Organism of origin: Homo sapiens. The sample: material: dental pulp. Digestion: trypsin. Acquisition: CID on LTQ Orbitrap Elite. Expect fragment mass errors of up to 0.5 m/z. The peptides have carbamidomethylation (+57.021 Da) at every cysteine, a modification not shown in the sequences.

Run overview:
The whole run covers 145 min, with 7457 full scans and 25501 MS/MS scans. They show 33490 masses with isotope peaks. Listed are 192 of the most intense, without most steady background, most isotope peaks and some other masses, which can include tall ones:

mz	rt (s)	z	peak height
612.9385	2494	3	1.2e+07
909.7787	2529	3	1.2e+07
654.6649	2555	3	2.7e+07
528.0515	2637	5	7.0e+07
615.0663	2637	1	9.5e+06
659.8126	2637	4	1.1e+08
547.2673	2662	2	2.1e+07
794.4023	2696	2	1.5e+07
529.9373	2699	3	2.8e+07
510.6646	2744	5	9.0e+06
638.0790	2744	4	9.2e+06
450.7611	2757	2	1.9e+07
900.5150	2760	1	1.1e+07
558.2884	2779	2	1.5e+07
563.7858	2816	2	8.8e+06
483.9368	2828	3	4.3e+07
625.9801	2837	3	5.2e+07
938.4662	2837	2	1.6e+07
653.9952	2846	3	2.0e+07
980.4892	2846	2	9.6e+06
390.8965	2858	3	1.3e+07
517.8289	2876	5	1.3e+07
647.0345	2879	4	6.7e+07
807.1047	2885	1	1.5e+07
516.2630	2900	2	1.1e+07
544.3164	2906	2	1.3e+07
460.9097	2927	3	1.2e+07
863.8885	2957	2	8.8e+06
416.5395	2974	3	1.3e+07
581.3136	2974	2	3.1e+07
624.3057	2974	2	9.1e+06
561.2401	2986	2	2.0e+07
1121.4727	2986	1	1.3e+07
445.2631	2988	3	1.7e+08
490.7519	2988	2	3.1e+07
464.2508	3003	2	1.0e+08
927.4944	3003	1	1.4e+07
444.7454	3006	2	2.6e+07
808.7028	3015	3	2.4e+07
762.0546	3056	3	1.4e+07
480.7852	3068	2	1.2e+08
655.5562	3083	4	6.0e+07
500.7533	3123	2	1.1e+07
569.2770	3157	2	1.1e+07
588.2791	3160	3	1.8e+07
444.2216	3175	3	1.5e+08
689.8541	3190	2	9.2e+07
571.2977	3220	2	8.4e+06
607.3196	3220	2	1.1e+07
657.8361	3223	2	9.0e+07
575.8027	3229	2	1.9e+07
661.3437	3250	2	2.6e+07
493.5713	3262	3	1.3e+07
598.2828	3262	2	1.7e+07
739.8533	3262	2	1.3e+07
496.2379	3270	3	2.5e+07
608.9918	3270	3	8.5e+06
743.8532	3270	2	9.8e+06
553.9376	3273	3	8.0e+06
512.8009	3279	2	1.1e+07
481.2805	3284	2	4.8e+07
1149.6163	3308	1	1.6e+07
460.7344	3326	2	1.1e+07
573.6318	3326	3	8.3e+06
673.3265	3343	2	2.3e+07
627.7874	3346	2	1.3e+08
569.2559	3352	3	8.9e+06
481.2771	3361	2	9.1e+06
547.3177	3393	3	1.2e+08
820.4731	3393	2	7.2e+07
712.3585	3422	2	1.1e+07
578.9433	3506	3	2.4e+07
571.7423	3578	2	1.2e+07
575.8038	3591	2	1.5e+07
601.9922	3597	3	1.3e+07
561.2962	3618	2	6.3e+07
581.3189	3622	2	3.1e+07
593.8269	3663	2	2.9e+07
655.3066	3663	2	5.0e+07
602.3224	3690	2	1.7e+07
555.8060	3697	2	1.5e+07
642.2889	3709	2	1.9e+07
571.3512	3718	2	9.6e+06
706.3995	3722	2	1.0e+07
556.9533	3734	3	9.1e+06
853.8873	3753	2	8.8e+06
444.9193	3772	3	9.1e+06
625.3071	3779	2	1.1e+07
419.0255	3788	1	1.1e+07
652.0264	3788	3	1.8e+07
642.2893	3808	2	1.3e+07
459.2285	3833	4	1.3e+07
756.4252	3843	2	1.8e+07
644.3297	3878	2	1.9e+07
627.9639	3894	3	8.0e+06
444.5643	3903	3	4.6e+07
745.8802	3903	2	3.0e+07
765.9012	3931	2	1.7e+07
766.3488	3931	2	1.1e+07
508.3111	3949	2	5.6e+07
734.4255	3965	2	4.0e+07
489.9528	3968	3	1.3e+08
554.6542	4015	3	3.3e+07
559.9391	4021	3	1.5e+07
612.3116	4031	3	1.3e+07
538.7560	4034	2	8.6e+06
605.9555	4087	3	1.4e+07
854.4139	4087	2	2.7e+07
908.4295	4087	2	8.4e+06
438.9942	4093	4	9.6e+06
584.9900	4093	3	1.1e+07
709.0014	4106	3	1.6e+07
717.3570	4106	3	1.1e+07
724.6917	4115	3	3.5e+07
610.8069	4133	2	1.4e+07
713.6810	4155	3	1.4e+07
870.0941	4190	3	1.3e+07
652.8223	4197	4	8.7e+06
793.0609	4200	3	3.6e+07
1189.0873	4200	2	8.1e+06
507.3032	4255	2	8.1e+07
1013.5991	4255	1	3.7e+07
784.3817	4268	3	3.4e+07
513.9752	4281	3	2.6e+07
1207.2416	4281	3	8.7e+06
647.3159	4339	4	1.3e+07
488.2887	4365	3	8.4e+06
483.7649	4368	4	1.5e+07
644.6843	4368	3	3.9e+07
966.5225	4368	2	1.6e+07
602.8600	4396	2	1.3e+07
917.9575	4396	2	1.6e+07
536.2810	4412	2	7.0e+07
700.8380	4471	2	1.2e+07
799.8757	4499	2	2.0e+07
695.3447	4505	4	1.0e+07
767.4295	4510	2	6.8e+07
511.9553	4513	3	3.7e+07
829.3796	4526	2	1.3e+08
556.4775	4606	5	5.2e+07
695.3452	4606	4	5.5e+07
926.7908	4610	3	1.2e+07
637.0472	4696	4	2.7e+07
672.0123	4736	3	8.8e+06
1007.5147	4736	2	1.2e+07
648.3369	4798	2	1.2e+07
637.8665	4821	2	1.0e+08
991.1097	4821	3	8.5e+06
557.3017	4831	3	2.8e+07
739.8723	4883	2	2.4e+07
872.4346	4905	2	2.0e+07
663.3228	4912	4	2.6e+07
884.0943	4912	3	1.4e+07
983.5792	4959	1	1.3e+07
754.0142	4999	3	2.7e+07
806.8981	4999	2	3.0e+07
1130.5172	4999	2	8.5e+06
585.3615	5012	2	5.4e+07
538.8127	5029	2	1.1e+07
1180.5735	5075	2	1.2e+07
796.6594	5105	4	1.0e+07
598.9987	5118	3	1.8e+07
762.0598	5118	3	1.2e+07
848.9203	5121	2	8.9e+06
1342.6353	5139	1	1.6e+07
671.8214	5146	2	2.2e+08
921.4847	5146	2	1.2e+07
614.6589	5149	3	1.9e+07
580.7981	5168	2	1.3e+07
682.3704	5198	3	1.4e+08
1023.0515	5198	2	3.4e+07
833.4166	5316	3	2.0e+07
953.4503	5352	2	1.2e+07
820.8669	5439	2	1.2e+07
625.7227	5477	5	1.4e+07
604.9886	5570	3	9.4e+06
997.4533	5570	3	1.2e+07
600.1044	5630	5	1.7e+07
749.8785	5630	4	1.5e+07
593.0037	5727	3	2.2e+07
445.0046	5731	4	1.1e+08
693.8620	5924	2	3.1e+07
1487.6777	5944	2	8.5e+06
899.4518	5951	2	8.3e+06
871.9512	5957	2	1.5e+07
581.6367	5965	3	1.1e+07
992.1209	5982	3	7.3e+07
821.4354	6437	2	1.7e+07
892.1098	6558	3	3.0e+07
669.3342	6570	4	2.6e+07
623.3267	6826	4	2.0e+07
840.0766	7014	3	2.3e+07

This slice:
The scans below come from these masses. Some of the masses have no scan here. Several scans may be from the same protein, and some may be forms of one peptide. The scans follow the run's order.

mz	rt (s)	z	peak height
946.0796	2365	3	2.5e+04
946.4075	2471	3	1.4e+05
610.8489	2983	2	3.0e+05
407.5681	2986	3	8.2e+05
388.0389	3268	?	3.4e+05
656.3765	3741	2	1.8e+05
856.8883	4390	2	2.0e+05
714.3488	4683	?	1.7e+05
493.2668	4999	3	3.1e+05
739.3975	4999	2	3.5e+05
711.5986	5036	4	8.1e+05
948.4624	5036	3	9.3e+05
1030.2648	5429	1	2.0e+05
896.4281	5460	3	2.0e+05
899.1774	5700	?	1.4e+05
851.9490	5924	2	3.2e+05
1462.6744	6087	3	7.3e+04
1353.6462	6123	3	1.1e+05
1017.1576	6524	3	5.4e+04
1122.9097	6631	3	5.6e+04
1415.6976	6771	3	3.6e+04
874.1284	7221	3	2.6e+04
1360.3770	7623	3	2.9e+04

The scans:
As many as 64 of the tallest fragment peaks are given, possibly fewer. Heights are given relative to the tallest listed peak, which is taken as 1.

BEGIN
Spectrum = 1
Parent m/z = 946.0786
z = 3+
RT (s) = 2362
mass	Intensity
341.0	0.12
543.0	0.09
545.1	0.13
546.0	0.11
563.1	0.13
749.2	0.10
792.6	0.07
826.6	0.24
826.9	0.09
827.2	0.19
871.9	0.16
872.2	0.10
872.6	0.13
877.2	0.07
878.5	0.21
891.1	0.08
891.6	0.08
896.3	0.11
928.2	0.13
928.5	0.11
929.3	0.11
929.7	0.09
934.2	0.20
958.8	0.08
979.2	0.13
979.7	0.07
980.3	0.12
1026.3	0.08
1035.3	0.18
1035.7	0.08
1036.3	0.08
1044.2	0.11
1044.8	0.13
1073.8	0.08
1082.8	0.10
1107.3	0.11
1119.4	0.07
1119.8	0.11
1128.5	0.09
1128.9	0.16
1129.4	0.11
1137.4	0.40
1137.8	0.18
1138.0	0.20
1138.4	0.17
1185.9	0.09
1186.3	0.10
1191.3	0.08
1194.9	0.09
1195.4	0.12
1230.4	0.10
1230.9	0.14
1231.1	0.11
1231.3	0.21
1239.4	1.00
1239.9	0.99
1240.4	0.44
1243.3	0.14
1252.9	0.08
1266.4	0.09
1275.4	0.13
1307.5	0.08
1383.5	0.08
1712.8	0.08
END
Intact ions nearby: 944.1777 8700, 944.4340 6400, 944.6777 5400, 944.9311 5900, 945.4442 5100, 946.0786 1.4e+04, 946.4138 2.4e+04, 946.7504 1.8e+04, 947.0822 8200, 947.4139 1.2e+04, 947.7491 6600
Peptide call: EGTAPSENGETKAEEAQKTESVDNEGE (secure)
Protein: High mobility group nucleosome-binding domain-containing protein 3 (HMGN3, Q15651)
Assigned peaks: 1239.4 y23^2+, 1137.4 b22^2+, 1275.4 y24^2+, 545.1 y5-18, 563.1 y5, 979.2 y9, 1044.8 b20^2+, 341.0 b4-18, 1195.4 b23^2+, 1107.3 y10, 749.2 y7, 1230.4 y23-18^2+, 1082.8 y20^2+, 826.9 y23^3+, 1185.9 b23-18^2+, 1128.5 b22-18^2+, 543.0 b6, 1383.5 b14-18, 1191.3 y22^2+, 1307.5 b25-18^2+, 1712.8 b17-17, 1026.3 y19^2+, 979.7 b19^2+

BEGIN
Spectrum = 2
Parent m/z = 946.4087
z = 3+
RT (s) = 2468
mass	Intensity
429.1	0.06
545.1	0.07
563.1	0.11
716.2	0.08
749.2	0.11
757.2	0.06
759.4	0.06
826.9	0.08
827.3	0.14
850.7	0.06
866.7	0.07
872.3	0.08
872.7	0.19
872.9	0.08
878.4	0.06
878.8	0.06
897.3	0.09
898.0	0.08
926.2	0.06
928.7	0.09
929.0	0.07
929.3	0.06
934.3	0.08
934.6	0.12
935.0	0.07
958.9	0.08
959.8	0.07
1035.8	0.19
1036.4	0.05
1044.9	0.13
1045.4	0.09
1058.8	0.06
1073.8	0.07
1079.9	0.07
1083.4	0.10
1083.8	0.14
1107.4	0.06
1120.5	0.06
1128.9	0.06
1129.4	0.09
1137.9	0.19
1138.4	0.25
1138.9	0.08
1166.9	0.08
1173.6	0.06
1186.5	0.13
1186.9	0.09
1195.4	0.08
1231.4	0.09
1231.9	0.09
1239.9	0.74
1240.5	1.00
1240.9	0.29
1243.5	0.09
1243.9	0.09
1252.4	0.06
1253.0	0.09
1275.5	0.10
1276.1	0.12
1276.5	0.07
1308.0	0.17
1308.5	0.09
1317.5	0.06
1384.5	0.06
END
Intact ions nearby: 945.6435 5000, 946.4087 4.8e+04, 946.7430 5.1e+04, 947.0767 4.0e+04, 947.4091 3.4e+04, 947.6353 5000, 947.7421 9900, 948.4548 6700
Against scan 1, the neutral mass is about 0.99 Da heavier. Shared peaks include scan 1's b20^2+, b23^2+, y5, y7, y10 and y24^2+.
Peptide call: EGTAPSEN[Deamidated]GETKAEEAQKTESVDNEGE (favoured) or EGTAPSENGETKAEEAQ[Deamidated]KTESVDNEGE (outside chance)
Protein: High mobility group nucleosome-binding domain-containing protein 3 (HMGN3, Q15651)
Assigned peaks (best match): 1240.5 y23^2+, 1138.4 b22^2+, 1308.0 b25-18^2+, 827.3 y23^3+ or b9-17, 1083.8 y20^2+, 1044.9 b20^2+, 1186.5 b23-18^2+, 749.2 y7, 563.1 y5, 1275.5 y24^2+, 1253.0 b24^2+, 1195.4 b23^2+, 545.1 y5-18, 1107.4 y10, 1384.5 b14-18, 878.4 y8

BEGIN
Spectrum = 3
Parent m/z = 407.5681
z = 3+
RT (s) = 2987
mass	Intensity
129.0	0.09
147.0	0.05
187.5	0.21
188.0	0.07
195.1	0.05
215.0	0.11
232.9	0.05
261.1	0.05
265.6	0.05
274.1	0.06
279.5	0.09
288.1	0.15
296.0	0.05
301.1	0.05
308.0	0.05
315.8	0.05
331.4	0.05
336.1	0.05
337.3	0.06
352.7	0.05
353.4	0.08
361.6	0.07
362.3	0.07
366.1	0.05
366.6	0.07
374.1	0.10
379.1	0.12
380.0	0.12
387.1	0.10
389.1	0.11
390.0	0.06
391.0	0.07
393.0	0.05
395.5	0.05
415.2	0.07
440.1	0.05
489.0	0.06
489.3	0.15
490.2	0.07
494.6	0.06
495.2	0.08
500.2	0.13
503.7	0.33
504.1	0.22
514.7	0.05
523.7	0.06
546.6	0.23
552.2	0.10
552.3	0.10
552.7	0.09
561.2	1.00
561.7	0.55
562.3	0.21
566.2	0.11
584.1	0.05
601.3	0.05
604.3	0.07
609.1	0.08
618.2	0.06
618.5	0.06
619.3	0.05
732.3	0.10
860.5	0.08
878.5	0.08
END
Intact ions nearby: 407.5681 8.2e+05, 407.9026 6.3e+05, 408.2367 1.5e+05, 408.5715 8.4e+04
Peptide call: VIEFTTVGIGGK (secure)
Protein: Hydrocephalus-inducing protein homolog (HYDIN, Q4G0P3)
Assigned peaks: 561.2 y11^2+, 187.5 y4^2+, 489.3 b4, 500.2 b10-18^2+, 552.2 y11-18^2+, 374.1 y4, 732.3 y8, 129.0 y1-18, 366.6 y8^2+, 147.0 y1, 265.6 y6^2+, 261.1 y3, 195.1 b2-18

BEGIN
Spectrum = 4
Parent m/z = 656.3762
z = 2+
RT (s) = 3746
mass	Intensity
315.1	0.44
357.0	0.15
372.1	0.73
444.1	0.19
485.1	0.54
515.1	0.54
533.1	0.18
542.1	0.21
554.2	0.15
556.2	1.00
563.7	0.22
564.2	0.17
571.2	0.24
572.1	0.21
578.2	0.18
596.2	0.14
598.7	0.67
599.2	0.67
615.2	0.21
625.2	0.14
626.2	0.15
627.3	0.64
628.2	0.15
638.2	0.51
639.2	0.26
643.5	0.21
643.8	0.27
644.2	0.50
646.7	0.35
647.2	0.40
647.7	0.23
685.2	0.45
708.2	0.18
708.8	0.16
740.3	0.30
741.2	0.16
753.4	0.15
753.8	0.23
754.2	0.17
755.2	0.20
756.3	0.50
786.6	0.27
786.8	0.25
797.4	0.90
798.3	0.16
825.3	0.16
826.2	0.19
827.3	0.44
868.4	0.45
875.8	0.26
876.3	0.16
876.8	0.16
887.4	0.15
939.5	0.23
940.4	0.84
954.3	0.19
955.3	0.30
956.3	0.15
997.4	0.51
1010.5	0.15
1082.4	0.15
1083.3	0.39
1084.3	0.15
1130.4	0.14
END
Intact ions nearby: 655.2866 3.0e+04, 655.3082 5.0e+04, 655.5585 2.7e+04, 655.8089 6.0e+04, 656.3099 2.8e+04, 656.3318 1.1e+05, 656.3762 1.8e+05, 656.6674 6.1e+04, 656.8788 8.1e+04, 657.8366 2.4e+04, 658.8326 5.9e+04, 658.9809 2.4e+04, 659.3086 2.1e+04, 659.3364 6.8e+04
Peptide call: AVMAAAGIAAIGPAK (secure)
Protein: Microtubule-associated protein 1B (MAP1B, P46821)
Assigned peaks: 556.2 y6, 797.4 y9, 940.4 b11, 372.1 y4, 627.3 y7, 485.1 y5, 515.1 b6, 997.4 b12, 756.3 b9, 685.2 b8, 868.4 y10, 315.1 y3, 827.3 b10, 647.2 prec-18^2+, 740.3 y8, 571.2 y13^2+, 939.5 y11, 444.1 b5, 798.3 y9 iso1, 741.2 y8 iso1, 628.2 y7 iso1, 554.2 b7-18, 1010.5 y12

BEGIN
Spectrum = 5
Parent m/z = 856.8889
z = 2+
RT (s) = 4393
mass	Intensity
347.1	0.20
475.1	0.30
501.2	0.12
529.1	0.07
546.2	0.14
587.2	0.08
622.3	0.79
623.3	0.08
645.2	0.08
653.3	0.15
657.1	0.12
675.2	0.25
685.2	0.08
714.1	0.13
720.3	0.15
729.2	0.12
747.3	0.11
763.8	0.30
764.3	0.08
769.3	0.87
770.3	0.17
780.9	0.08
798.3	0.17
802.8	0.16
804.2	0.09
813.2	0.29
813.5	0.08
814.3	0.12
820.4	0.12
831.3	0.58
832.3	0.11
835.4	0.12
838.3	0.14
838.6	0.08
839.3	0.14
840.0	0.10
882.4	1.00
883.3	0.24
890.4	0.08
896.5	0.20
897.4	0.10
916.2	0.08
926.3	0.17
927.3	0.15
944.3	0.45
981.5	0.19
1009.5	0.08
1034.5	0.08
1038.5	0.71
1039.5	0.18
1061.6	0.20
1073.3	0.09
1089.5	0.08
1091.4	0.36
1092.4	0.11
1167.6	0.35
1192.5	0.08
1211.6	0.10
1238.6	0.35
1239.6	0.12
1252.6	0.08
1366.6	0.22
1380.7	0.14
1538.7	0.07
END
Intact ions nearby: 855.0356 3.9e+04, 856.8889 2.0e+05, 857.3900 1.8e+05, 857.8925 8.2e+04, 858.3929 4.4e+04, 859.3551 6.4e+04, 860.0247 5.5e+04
Peptide call: GECQAEGVLFFQGDR (secure)
Protein: Hemopexin (HPX, P02790)
Assigned peaks: 882.4 y7, 769.3 y6, 622.3 y5, 1038.5 y9, 831.3 b8, 944.3 b9, 1091.4 b10, 1238.6 y11, 1167.6 y10, 475.1 b4 or y4, 763.8 y13^2+, 813.2 b8-18, 675.2 b6, 883.3 y7 iso1, 1366.6 b12 or y12, 347.1 b3 or y3, 981.5 y8, 1039.5 y9 iso1, 926.3 b9-18, 770.3 y6 iso1, 546.2 b5, 714.1 b7-18, 1239.6 y11 iso1, 657.1 b6-18, 832.3 b8 iso1, 1092.4 b10 iso1, 623.3 y5 iso1, 1538.7 b14, 529.1 b5-17

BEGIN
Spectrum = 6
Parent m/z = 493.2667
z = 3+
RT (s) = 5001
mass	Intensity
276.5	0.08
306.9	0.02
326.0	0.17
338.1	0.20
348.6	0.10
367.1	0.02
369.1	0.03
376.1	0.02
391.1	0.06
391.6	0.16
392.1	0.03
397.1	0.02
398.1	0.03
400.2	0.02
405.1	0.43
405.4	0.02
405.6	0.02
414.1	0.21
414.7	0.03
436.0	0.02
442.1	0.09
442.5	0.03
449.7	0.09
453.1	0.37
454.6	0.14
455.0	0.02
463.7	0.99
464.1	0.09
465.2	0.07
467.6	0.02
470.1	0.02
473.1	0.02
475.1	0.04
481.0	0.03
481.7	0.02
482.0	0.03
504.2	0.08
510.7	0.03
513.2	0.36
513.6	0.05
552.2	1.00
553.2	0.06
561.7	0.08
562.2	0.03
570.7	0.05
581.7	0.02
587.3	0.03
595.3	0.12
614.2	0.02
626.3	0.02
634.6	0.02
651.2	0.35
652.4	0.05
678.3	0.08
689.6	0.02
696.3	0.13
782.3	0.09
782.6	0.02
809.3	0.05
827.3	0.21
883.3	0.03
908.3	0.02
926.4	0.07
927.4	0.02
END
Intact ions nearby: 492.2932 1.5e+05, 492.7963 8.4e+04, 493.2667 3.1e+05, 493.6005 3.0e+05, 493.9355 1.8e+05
Peptide call: RPDLLTMVVDYR (secure)
Protein: Astrocytic phosphoprotein PEA-15 (PEA15, Q15121)
Assigned peaks: 552.2 y4, 463.7 b8^2+, 405.1 b7-18^2+, 453.1 y3, 513.2 b9^2+, 651.2 y5, 414.1 b7^2+, 827.3 b7, 338.1 y2, 326.0 y5^2+, 391.6 y6^2+, 454.6 b8-18^2+, 696.3 b6, 595.3 b5, 348.6 b6^2+, 782.3 y6, 442.1 y7^2+, 561.7 b10-18^2+, 276.5 y4^2+, 678.3 b6-18, 926.4 b8, 553.2 y4 iso1, 570.7 b10^2+, 883.3 y7, 369.1 b3, 927.4 b8 iso1

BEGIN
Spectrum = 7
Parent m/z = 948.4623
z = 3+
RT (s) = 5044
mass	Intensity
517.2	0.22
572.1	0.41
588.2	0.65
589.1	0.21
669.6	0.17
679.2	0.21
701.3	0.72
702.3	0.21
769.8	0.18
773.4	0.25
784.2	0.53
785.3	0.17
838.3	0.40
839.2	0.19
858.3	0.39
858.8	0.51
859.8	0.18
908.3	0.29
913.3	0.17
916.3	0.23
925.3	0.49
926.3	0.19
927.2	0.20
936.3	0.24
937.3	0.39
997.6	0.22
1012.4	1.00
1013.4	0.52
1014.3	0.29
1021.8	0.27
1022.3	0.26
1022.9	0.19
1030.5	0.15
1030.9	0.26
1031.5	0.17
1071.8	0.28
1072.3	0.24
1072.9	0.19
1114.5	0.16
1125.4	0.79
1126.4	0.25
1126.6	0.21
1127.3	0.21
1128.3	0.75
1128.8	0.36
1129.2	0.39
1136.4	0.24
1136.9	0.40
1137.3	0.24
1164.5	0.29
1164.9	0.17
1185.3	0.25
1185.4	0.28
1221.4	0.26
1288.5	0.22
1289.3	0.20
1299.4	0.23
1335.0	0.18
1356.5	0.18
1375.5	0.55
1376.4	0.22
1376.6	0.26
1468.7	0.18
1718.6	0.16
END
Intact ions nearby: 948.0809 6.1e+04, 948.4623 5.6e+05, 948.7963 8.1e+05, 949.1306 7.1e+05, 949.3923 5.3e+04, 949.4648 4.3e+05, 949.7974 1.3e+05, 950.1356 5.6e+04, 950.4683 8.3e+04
Peptide call: NWRDPDQTDGLGLSYLSSHIANVER (secure)
Protein: Gelsolin (GSN, P06396)
Assigned peaks: 1012.4 y9, 1125.4 y10, 1128.3 b9, 701.3 y6, 588.2 y5, 1375.5 y12, 784.2 b6, 858.8 y16^2+, 925.3 y8, 572.1 b4, 838.3 y7, 1136.9 y21^2+, 1128.8 b20^2+, 1164.5 b21^2+, 908.3 y8-17, 1071.8 b19^2+, 1030.9 y19^2+, 1221.4 b22^2+, 1126.4 y10 iso1, 773.4 y14^2+, 916.3 b16^2+ or y17^2+, 1288.5 y11, 517.2 y4, 1376.4 y12 iso1, 679.2 y12-18^2+, 702.3 y6 iso1, 589.1 y5 iso1, 1289.3 y11 iso1, 926.3 y8 iso1, 839.2 y7 iso1, 769.8 b14-17^2+ or b14-18^2+, 1335.0 b24^2+, 1468.7 b13, 785.3 b6 iso1, 1718.6 b15

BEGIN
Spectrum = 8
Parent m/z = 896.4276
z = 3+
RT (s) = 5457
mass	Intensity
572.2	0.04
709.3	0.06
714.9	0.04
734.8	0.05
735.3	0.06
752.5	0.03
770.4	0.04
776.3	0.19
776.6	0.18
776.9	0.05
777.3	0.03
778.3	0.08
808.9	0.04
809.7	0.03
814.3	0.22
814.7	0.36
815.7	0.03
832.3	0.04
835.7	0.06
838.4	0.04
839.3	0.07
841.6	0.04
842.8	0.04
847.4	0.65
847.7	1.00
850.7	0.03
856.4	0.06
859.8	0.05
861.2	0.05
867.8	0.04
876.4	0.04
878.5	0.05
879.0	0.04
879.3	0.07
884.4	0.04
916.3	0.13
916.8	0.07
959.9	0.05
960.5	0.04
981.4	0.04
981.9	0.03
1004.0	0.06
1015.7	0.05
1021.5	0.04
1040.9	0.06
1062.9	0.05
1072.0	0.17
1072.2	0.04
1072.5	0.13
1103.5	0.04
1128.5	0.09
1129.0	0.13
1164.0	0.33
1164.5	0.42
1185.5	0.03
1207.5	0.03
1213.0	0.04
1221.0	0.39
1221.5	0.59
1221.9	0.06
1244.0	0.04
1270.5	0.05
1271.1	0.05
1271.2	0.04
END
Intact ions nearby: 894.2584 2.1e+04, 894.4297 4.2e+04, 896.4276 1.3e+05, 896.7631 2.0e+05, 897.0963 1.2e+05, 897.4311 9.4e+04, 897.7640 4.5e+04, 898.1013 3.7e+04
Relative to scan 7, the neutral mass is about 156.10 Da lighter. The peaks in common include scan 7's b4, b9, b19^2+, b20^2+, b21^2+ and b22^2+. Shifted by that mass: scan 7's y9 to 856.4 (y8 here).
Peptide call: NWRDPDQTDGLGLSYLSSHIANVE (secure)
Protein: Gelsolin (GSN, P06396)
Assigned peaks: 847.7 b23^3+, 1221.5 b22^2+, 1164.5 b21^2+, 814.7 b22^3+, 776.3 b21^3+, 1072.0 b19^2+, 1129.0 b20^2+, 916.3 b16^2+, 1128.5 b9, 856.4 y8, 572.2 b4, 1185.5 b10

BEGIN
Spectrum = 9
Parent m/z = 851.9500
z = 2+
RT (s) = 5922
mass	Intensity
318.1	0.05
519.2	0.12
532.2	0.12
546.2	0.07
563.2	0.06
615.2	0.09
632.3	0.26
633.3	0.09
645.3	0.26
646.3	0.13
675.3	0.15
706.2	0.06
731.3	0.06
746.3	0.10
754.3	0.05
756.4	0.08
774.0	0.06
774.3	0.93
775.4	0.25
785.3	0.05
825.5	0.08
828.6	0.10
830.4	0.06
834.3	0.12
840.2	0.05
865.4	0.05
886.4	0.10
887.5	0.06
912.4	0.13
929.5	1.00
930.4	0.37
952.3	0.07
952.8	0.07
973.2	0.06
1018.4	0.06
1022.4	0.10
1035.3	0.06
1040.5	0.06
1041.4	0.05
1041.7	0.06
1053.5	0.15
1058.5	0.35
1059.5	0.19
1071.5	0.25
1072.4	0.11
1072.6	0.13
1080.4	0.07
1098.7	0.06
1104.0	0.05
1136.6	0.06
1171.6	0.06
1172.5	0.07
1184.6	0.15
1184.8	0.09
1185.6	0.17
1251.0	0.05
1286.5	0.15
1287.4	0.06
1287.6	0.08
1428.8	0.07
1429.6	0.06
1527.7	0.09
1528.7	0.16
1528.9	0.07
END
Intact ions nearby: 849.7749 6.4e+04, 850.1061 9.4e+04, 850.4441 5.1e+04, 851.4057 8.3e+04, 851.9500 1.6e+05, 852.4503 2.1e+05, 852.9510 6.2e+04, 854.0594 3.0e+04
Peptide call: CLEENLGIDKRVTR (favoured)
Protein: Excitatory amino acid transporter 2 (SLC1A2, P43004), if the peptide is right
Assigned peaks: 929.5 b8, 774.3 y6, 930.4 b8 iso1, 775.4 y6 iso1, 1528.7 b13, 912.4 b8-17, 532.2 b4, 1172.5 b10, 1171.6 y10, 731.3 a6

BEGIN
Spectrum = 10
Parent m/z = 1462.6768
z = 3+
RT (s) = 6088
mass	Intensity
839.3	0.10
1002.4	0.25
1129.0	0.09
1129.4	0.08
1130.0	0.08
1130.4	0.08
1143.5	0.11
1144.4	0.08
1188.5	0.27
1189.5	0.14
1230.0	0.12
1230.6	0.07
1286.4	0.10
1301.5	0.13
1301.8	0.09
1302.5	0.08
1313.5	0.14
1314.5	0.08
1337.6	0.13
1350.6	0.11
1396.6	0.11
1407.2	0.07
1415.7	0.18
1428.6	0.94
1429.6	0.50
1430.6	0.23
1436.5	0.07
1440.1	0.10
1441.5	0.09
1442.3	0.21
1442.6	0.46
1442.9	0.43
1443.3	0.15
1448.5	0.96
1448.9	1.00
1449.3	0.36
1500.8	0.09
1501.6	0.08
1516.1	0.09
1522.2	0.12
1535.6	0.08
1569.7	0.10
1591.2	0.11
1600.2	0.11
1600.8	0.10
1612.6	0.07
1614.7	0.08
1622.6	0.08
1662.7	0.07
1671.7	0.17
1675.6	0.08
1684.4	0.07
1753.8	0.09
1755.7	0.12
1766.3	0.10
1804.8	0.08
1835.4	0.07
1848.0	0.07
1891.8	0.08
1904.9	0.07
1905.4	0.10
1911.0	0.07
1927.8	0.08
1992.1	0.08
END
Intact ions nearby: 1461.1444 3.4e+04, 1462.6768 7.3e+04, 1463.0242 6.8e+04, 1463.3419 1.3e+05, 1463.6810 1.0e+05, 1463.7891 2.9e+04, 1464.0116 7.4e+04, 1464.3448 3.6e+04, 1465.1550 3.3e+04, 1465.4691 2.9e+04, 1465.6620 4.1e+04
Peptide call: FWEVISDEHGIDPTGTYHGDSDLQLDR[Deamidated]ISVYYNEATGGK (uncertain)
Protein: Tubulin beta chain (TUBB, P07437), if the peptide is right
Assigned peaks: 1428.6 b12, 1429.6 b12 iso1, 1188.5 y11, 1002.4 y9, 1313.5 b11, 1189.5 y11 iso1, 1755.7 y32^2+, 1230.0 b22^2+, 1591.2 b28-17^2+ or b28-18^2+, 1600.2 b28^2+, 1350.6 b24^2+, 1143.5 b9, 839.3 y8, 1286.4 b23^2+, 1129.0 b20^2+ or b30^3+, 1441.5 y13-17, 1301.8 y23^2+, 1144.4 b9 iso1, 1927.8 y17, 1314.5 b11 iso1, 1407.2 b25^2+, 1911.0 y17-17

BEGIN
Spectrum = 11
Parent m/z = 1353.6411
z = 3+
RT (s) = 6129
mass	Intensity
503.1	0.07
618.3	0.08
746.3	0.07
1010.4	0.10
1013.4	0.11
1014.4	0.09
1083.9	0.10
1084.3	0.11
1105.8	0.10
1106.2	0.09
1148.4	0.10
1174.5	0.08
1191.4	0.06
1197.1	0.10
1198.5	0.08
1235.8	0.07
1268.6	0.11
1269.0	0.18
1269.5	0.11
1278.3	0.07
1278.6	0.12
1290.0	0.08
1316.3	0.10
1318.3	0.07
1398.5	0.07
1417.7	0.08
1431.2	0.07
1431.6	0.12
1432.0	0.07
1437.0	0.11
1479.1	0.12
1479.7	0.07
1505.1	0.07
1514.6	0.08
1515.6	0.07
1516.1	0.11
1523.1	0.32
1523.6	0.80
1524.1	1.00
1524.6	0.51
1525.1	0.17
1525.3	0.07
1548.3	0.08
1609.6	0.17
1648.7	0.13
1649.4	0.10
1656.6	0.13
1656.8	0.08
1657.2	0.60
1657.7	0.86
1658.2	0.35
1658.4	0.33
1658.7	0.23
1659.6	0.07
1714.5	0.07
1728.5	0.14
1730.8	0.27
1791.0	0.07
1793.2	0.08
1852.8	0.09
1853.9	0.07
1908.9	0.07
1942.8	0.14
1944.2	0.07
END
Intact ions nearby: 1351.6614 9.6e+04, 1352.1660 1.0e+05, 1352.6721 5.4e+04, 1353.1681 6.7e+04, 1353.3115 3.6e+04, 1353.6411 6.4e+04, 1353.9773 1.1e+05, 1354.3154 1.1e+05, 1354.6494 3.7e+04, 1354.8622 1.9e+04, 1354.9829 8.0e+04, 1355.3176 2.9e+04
Peptide call: LLQDEFPGIPSPLDAAVECHRGECQ[Deamidated]AEGVLFFQGDR (uncertain) or LLQDEFPGIPSPLDAAVECHRGECQAEGVLFFQ[Deamidated]GDR (outside chance)
Protein: Hemopexin (HPX, P02790), if the peptide is right
Assigned peaks (best match): 1524.1 y27^2+, 1657.7 y30^2+, 1730.8 y31^2+, 1269.0 y22^2+, 1942.8 b35^2+, 1656.6 y14, 1278.6 y34^3+, 1431.6 y25^2+, 1084.3 y18^2+, 1013.4 b9, 1316.3 y35^3+, 1148.4 y19^2+ or y31-18^3+, 1852.8 y33^2+ or y16-17, 1198.5 y20^2+, 1793.2 b32^2+, 746.3 b6, 1235.8 y33^3+

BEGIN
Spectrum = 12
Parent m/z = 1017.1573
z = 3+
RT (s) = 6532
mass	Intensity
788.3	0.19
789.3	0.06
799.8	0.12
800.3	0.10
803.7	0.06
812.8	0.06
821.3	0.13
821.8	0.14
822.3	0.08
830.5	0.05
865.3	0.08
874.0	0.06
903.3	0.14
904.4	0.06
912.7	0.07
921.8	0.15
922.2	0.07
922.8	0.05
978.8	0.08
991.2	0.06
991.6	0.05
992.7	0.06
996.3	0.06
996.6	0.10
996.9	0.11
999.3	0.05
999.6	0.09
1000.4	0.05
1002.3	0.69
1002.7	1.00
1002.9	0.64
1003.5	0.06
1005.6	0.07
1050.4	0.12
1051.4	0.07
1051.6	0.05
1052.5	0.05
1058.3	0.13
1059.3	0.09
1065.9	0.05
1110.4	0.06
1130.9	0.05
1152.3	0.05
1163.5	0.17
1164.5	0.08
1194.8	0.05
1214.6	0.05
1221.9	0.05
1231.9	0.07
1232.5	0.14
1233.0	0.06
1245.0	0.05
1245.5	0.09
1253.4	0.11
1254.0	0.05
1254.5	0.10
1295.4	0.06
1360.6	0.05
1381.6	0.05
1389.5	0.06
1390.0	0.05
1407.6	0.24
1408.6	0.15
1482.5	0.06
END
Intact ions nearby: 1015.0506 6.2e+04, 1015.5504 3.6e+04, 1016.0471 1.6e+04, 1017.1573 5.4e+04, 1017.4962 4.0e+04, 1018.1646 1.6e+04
Peptide call: GPSWDPFRDWYPHSRLFDQ[Deamidated]AFGLPR via the M+1 peak (favoured) or GPSWDPFRDWYPHSRLFDQAFGLPR via the M+2 peak (outside chance)
Protein: Heat shock protein beta-1 (HSPB1, P04792)
Assigned peaks (best match): 1407.6 y12 or b11, 903.3 y15^2+, 821.3 b13^2+ or y14^2+, 1058.3 b9, 1253.4 y20^2+, 999.6 b16^2+, 1059.3 b9 iso1, 865.3 b14^2+

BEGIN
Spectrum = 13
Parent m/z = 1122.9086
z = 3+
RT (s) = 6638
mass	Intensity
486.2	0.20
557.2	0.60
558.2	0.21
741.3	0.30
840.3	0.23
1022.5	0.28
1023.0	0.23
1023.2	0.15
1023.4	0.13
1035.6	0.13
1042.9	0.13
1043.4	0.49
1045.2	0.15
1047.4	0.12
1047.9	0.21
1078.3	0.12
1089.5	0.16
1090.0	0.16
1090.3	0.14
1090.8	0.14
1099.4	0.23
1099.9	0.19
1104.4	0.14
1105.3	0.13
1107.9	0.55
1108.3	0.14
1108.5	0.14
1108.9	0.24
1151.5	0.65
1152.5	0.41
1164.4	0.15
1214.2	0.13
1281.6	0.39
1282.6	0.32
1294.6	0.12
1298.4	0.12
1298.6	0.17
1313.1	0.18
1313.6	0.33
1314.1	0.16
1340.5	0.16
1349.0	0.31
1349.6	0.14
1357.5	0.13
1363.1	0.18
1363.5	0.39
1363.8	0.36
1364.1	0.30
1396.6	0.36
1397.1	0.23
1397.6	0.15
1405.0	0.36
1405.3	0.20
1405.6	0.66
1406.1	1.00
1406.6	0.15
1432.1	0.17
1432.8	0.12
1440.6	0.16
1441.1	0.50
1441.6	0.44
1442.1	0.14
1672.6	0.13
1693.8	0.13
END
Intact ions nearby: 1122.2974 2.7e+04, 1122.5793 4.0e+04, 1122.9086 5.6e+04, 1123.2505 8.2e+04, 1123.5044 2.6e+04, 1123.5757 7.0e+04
Peptide call: RVIN[Deamidated]LPLDSMAAPWETGDTFPDVVAIAPDVR (uncertain) or R[Deamidated]VINLPLDSMAAPWETGDTFPDVVAIAPDVR (outside chance) or RVINLPLDSMAAPWETGDTFPDVVAIAPDVR via the M+1 peak (outside chance)
Protein: N-acetylmuramoyl-L-alanine amidase (PGLYRP2, Q96PD5), if the peptide is right
Assigned peaks (best match): 1406.1 b26^2+, 1151.5 y11, 557.2 y5, 1441.1 b27^2+, 1043.4 y19^2+, 1152.5 y11 iso1, 1396.6 b26-18^2+, 1313.6 b24^2+, 1349.0 b25^2+, 741.3 y7, 840.3 y8, 1099.4 b20-18^2+, 558.2 y5 iso1, 486.2 y4, 1298.6 y12, 1108.3 b20^2+, 1672.6 y16, 1078.3 y20^2+

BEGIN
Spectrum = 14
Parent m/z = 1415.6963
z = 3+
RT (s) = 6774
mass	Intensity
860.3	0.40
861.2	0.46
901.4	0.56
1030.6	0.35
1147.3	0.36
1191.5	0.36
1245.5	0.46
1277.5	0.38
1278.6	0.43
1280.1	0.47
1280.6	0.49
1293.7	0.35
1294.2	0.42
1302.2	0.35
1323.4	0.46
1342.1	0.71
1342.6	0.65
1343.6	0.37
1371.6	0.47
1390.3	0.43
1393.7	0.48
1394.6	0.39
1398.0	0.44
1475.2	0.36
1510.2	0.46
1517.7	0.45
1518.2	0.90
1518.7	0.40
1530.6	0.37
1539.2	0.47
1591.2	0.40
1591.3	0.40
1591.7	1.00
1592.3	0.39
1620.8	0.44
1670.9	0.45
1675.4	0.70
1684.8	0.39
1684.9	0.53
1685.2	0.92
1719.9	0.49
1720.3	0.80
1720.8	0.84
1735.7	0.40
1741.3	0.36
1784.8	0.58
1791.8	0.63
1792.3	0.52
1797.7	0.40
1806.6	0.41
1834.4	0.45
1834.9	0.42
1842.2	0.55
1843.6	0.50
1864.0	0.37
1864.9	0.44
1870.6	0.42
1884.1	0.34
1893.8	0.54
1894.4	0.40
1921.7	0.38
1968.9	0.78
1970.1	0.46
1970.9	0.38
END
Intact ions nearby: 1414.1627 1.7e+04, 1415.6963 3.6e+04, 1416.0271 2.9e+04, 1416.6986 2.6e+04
Peptide call: SEEITTGSAWFSFLESHNKLDKDNLSYIEHIFEISR via the M+2 peak (favoured) or SEEITTGSAWFSFLESHN[Deamidated]KLDKDNLSYIEHIFEISR via the M+1 peak (outside chance) or SEEITTGSAWFSFLESHNKLDKDN[Deamidated]LSYIEHIFEISR via the M+1 peak (outside chance)
Protein: Astrocytic phosphoprotein PEA-15 (PEA15, Q15121)
Assigned peaks (best match): 1591.7 y26^2+, 1518.2 y25^2+, 1720.3 y28^2+, 1791.8 y30^2+, 901.4 y7, 1393.7 y11, 1280.1 y21^2+, 1864.9 y15 iso1, 1620.8 y13, 1870.6 b32^2+, 1735.7 y14, 1394.6 y11 iso1, 1684.8 y27^2+, 1864.0 y15, 1030.6 y8

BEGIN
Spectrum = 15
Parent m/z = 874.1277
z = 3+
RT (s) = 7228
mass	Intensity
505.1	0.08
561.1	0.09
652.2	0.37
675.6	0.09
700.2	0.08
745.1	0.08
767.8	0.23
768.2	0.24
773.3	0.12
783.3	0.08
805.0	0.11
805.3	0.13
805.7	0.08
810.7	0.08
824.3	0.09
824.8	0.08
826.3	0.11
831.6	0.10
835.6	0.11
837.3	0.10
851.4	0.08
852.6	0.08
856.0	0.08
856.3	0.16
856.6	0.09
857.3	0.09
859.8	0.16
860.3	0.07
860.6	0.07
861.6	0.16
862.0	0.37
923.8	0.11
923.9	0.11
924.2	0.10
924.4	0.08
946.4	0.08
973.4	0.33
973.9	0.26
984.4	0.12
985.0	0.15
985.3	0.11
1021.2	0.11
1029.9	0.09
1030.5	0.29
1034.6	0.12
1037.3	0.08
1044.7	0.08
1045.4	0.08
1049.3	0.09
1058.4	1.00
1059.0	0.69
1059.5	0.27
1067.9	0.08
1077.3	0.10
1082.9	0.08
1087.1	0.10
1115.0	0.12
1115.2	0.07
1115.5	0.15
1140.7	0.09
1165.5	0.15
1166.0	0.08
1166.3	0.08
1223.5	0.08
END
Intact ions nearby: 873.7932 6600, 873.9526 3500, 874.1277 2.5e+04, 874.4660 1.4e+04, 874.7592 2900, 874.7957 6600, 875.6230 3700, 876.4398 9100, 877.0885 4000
Peptide call: STTTIGLVQALGAHLYQN[Deamidated]VFACVR (outside chance) or STTTIGLVQ[Deamidated]ALGAHLYQNVFACVR (outside chance) or STTTIGLVQALGAHLYQ[Deamidated]NVFACVR (outside chance) or STTTIGLVQALGAHLYQNVFACVR via the M+1 peak (outside chance)
Protein: C-1-tetrahydrofolate synthase, cytoplasmic (MTHFD1, P11586)
Assigned peaks (best match): 1058.4 b20^2+, 652.2 y5, 1030.5 y18^2+, 973.9 y17^2+, 768.2 y13^2+, 985.0 b19^2+, 1115.5 y20^2+, 773.3 b8, 561.1 b6, 824.8 y14^2+, 924.4 y16^2+, 1223.5 b23^2+, 505.1 y4, 860.3 y15^2+

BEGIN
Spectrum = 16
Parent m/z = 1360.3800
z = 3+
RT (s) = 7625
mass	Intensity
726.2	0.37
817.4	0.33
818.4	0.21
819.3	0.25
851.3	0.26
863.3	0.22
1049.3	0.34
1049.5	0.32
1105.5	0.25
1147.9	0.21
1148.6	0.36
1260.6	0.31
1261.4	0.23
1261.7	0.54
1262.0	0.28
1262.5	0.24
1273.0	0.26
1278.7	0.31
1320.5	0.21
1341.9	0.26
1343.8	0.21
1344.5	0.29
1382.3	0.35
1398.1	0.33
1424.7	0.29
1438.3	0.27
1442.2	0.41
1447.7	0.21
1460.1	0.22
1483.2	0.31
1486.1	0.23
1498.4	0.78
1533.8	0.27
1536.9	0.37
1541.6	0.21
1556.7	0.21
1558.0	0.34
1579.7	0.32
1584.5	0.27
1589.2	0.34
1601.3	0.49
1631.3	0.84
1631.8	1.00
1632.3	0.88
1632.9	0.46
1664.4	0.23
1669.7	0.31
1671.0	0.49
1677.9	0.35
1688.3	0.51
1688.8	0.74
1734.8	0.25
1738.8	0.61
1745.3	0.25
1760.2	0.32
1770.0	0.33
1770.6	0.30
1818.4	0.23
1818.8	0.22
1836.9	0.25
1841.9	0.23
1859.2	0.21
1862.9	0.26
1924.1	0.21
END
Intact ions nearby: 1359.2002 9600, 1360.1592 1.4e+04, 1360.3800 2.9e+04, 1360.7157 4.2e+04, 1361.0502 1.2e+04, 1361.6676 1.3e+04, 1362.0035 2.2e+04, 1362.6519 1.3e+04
Peptide call: DKAEFILPN[Deamidated]GQEVDLPISYLTSVSSLIVWHPANPAEK (outside chance) or DKAEFILPNGQEVDLPISYLTSVSSLIVWHPANPAEK via the M+1 peak (outside chance)
Protein: Microtubule-associated protein 1B (MAP1B, P46821), if the peptide is right
Assigned peaks (best match): 1631.8 y30^2+, 1688.8 y31^2+, 1261.7 y11, 1671.0 b15, 726.2 y7, 1148.6 y10, 1049.3 y9, 817.4 b7, 1262.0 y23^2+, 1862.9 b17-18, 1745.3 y32^2+, 1734.8 y16, 1818.4 y33^2+ or b33^2+, 863.3 y8, 1343.8 b12, 818.4 b7 iso1

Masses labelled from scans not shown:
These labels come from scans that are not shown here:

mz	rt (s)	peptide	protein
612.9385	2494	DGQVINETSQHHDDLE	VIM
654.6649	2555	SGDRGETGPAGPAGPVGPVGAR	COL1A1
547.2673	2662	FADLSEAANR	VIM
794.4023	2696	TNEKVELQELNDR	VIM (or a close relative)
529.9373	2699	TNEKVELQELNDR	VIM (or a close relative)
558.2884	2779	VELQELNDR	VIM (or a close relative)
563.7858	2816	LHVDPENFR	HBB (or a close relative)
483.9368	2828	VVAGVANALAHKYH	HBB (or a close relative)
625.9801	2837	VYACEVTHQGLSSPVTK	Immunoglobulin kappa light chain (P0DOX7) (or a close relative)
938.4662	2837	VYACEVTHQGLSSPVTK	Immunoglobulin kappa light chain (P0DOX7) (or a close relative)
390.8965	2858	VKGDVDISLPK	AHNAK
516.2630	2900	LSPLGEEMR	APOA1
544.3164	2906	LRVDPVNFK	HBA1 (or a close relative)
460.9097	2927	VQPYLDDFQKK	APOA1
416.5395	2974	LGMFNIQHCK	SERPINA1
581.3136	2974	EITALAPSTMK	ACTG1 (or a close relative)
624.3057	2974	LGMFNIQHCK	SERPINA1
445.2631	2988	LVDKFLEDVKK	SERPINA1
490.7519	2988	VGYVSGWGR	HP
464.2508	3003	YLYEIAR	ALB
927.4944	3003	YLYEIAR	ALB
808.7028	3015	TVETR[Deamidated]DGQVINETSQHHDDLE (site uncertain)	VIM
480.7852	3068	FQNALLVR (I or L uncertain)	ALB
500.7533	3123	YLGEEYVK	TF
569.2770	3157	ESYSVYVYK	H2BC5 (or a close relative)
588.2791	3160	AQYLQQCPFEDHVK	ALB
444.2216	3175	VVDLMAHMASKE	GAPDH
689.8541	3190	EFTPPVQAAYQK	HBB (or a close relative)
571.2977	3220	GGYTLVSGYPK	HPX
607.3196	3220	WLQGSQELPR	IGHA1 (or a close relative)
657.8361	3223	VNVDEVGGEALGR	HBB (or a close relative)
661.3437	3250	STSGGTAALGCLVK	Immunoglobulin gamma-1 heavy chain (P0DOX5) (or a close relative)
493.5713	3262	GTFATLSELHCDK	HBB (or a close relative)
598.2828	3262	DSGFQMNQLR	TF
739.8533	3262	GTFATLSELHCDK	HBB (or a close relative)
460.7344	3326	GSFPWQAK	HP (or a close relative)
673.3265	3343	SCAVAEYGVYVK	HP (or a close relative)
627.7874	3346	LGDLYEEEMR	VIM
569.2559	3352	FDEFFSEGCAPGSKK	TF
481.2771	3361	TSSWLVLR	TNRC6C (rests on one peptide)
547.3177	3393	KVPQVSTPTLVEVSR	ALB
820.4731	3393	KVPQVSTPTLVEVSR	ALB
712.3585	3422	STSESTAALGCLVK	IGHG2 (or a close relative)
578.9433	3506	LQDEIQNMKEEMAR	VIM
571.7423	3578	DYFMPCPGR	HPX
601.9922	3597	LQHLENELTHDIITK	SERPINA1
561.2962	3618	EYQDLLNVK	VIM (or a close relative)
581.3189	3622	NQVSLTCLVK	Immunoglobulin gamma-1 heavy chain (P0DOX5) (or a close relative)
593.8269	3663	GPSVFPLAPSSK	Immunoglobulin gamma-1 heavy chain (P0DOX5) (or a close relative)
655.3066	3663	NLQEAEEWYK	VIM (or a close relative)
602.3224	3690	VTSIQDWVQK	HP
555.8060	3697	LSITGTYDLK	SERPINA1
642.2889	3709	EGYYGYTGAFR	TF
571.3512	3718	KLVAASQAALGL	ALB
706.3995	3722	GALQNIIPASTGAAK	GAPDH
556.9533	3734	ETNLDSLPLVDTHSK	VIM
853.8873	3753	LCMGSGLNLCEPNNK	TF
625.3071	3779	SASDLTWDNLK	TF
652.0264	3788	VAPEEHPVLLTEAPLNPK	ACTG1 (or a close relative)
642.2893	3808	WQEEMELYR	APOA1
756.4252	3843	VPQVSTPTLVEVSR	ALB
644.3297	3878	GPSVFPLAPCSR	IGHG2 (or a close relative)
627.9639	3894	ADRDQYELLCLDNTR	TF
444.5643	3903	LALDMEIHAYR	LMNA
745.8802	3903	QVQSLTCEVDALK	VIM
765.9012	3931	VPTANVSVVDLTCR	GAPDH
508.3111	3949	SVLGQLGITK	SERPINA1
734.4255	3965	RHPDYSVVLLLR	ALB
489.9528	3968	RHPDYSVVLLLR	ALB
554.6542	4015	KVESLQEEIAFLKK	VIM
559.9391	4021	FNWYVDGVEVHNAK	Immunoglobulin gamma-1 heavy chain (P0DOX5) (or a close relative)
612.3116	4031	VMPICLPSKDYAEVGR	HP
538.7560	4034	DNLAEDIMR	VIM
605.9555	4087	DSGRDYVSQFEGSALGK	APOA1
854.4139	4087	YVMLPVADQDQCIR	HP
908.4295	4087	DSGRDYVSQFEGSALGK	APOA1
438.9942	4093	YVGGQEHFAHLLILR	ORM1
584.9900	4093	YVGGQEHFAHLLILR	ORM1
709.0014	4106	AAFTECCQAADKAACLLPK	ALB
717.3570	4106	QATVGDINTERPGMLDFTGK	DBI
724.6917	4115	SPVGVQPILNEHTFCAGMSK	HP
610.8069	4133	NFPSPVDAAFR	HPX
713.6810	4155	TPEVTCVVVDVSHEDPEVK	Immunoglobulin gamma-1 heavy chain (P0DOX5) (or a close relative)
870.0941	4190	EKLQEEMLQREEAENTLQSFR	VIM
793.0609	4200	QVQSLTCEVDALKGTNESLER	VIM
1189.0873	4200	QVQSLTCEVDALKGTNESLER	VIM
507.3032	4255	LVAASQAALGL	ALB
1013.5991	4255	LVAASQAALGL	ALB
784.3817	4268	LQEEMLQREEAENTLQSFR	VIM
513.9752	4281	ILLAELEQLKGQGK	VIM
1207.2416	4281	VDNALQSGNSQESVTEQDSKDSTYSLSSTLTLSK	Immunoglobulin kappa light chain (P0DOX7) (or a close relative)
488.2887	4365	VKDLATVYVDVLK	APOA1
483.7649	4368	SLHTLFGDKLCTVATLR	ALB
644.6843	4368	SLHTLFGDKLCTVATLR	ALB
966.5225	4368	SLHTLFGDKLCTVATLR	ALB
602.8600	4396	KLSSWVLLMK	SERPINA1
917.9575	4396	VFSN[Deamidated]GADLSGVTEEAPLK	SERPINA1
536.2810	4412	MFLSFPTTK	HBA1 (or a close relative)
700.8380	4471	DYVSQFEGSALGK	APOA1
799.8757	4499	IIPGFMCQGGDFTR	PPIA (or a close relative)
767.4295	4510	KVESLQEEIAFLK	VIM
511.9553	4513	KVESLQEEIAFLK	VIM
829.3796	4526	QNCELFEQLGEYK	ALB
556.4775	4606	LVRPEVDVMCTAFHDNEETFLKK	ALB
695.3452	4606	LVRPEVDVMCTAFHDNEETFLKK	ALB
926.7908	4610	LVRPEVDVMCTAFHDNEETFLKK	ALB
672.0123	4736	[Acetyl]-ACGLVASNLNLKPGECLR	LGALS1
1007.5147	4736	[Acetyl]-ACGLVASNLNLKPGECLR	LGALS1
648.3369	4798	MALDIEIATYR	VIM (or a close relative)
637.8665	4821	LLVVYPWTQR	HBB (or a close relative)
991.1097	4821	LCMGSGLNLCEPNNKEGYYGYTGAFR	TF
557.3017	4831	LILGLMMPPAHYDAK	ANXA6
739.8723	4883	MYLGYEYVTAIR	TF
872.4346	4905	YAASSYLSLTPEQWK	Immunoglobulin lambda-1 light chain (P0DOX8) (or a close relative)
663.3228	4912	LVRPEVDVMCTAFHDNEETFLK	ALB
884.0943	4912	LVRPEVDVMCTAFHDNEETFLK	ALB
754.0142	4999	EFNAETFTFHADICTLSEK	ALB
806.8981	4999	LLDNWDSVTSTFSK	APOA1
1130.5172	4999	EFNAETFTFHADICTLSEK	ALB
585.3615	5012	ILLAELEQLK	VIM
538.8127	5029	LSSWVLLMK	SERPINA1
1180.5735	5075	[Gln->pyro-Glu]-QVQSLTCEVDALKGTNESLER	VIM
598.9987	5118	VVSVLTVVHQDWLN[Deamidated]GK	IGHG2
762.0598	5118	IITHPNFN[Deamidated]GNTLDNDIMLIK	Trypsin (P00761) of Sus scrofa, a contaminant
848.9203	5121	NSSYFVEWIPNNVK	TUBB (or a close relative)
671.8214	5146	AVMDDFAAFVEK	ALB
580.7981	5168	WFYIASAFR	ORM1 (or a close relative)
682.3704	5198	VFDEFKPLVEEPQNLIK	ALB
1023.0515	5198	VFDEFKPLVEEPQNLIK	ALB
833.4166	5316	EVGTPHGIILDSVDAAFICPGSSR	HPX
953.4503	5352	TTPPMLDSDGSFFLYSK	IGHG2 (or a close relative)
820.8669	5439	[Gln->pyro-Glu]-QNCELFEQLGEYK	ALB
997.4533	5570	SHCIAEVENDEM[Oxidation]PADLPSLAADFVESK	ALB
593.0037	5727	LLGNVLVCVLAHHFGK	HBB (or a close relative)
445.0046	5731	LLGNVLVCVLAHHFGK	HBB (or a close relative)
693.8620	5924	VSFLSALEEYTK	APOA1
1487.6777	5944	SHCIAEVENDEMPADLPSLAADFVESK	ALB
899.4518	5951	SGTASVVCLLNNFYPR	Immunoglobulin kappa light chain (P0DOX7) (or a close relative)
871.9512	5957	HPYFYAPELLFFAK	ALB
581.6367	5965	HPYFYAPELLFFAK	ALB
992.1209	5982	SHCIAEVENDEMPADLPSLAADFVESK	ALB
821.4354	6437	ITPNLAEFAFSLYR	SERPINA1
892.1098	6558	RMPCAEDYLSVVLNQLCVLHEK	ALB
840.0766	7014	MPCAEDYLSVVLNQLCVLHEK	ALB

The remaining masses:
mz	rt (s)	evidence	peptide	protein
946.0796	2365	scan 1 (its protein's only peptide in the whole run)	EGTAPSENGETKAEEAQKTESVDNEGE	HMGN3 (rests on one peptide)
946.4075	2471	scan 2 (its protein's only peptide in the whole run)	EGTAPSEN[Deamidated]GETKAEEAQKTESVDNEGE (site uncertain)	HMGN3 (rests on one peptide)
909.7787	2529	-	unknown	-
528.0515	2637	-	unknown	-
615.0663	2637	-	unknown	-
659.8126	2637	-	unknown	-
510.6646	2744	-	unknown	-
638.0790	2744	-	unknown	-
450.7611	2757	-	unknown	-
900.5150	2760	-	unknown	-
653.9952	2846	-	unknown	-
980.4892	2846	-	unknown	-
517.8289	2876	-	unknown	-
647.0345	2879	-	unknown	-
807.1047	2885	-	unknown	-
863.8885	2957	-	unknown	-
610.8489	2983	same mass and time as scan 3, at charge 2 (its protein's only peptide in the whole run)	VIEFTTVGIGGK	HYDIN (rests on one peptide)
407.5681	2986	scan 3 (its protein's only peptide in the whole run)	VIEFTTVGIGGK	HYDIN (rests on one peptide)
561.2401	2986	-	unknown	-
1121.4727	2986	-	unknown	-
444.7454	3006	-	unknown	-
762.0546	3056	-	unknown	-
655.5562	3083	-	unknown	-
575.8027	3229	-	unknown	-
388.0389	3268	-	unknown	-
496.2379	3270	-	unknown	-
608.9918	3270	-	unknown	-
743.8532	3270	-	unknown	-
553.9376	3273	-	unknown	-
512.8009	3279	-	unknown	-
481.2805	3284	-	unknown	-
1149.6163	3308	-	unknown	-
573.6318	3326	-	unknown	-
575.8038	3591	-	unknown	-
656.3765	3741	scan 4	AVMAAAGIAAIGPAK	MAP1B
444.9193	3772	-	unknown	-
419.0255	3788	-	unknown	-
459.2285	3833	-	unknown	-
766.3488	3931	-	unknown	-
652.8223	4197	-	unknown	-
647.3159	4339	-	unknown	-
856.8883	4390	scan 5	GECQAEGVLFFQGDR	HPX
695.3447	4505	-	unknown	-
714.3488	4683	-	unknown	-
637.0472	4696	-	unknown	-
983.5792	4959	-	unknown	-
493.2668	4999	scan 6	RPDLLTMVVDYR	PEA15
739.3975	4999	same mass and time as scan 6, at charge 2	RPDLLTMVVDYR	PEA15
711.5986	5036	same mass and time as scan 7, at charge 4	NWRDPDQTDGLGLSYLSSHIANVER	GSN
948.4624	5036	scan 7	NWRDPDQTDGLGLSYLSSHIANVER	GSN
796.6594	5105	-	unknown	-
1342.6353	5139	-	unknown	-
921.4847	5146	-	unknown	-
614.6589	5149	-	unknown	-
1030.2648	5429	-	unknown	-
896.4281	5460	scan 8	NWRDPDQTDGLGLSYLSSHIANVE	GSN
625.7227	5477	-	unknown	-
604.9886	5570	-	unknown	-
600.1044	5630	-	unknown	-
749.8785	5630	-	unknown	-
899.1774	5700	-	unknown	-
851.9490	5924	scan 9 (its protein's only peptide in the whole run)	CLEENLGIDKRVTR (uncertain)	SLC1A2, if the peptide is right (rests on one peptide)
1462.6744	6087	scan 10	FWEVISDEHGIDPTGTYHGDSDLQLDR[Deamidated]ISVYYNEATGGK (only a guess)	TUBB, if the peptide is right
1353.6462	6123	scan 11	LLQDEFPGIPSPLDAAVECHRGECQ[Deamidated]AEGVLFFQGDR (only a guess)	HPX, if the peptide is right
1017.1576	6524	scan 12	GPSWDPFRDWYPHSRLFDQ[Deamidated]AFGLPR via the M+1 peak (uncertain)	HSPB1
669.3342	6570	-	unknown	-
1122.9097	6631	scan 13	RVIN[Deamidated]LPLDSMAAPWETGDTFPDVVAIAPDVR (uncertain)	PGLYRP2, if the peptide is right
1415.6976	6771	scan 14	SEEITTGSAWFSFLESHNKLDKDNLSYIEHIFEISR via the M+2 peak (uncertain)	PEA15
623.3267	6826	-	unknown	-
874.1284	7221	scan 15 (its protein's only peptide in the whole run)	STTTIGLVQALGAHLYQN[Deamidated]VFACVR (modification uncertain)	MTHFD1 (rests on one peptide)
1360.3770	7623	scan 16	DKAEFILPN[Deamidated]GQEVDLPISYLTSVSSLIVWHPANPAEK (only a guess)	MAP1B, if the peptide is right

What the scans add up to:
- Scans 6 and 14: 2 peptides of Astrocytic phosphoprotein PEA-15 (PEA15, Q15121). These scans cover residues 36-83 of its 130 residues.
- Scans 7 and 8: 2 peptides of Gelsolin (GSN, P06396). These scans cover residues 395-419 of its 782 residues.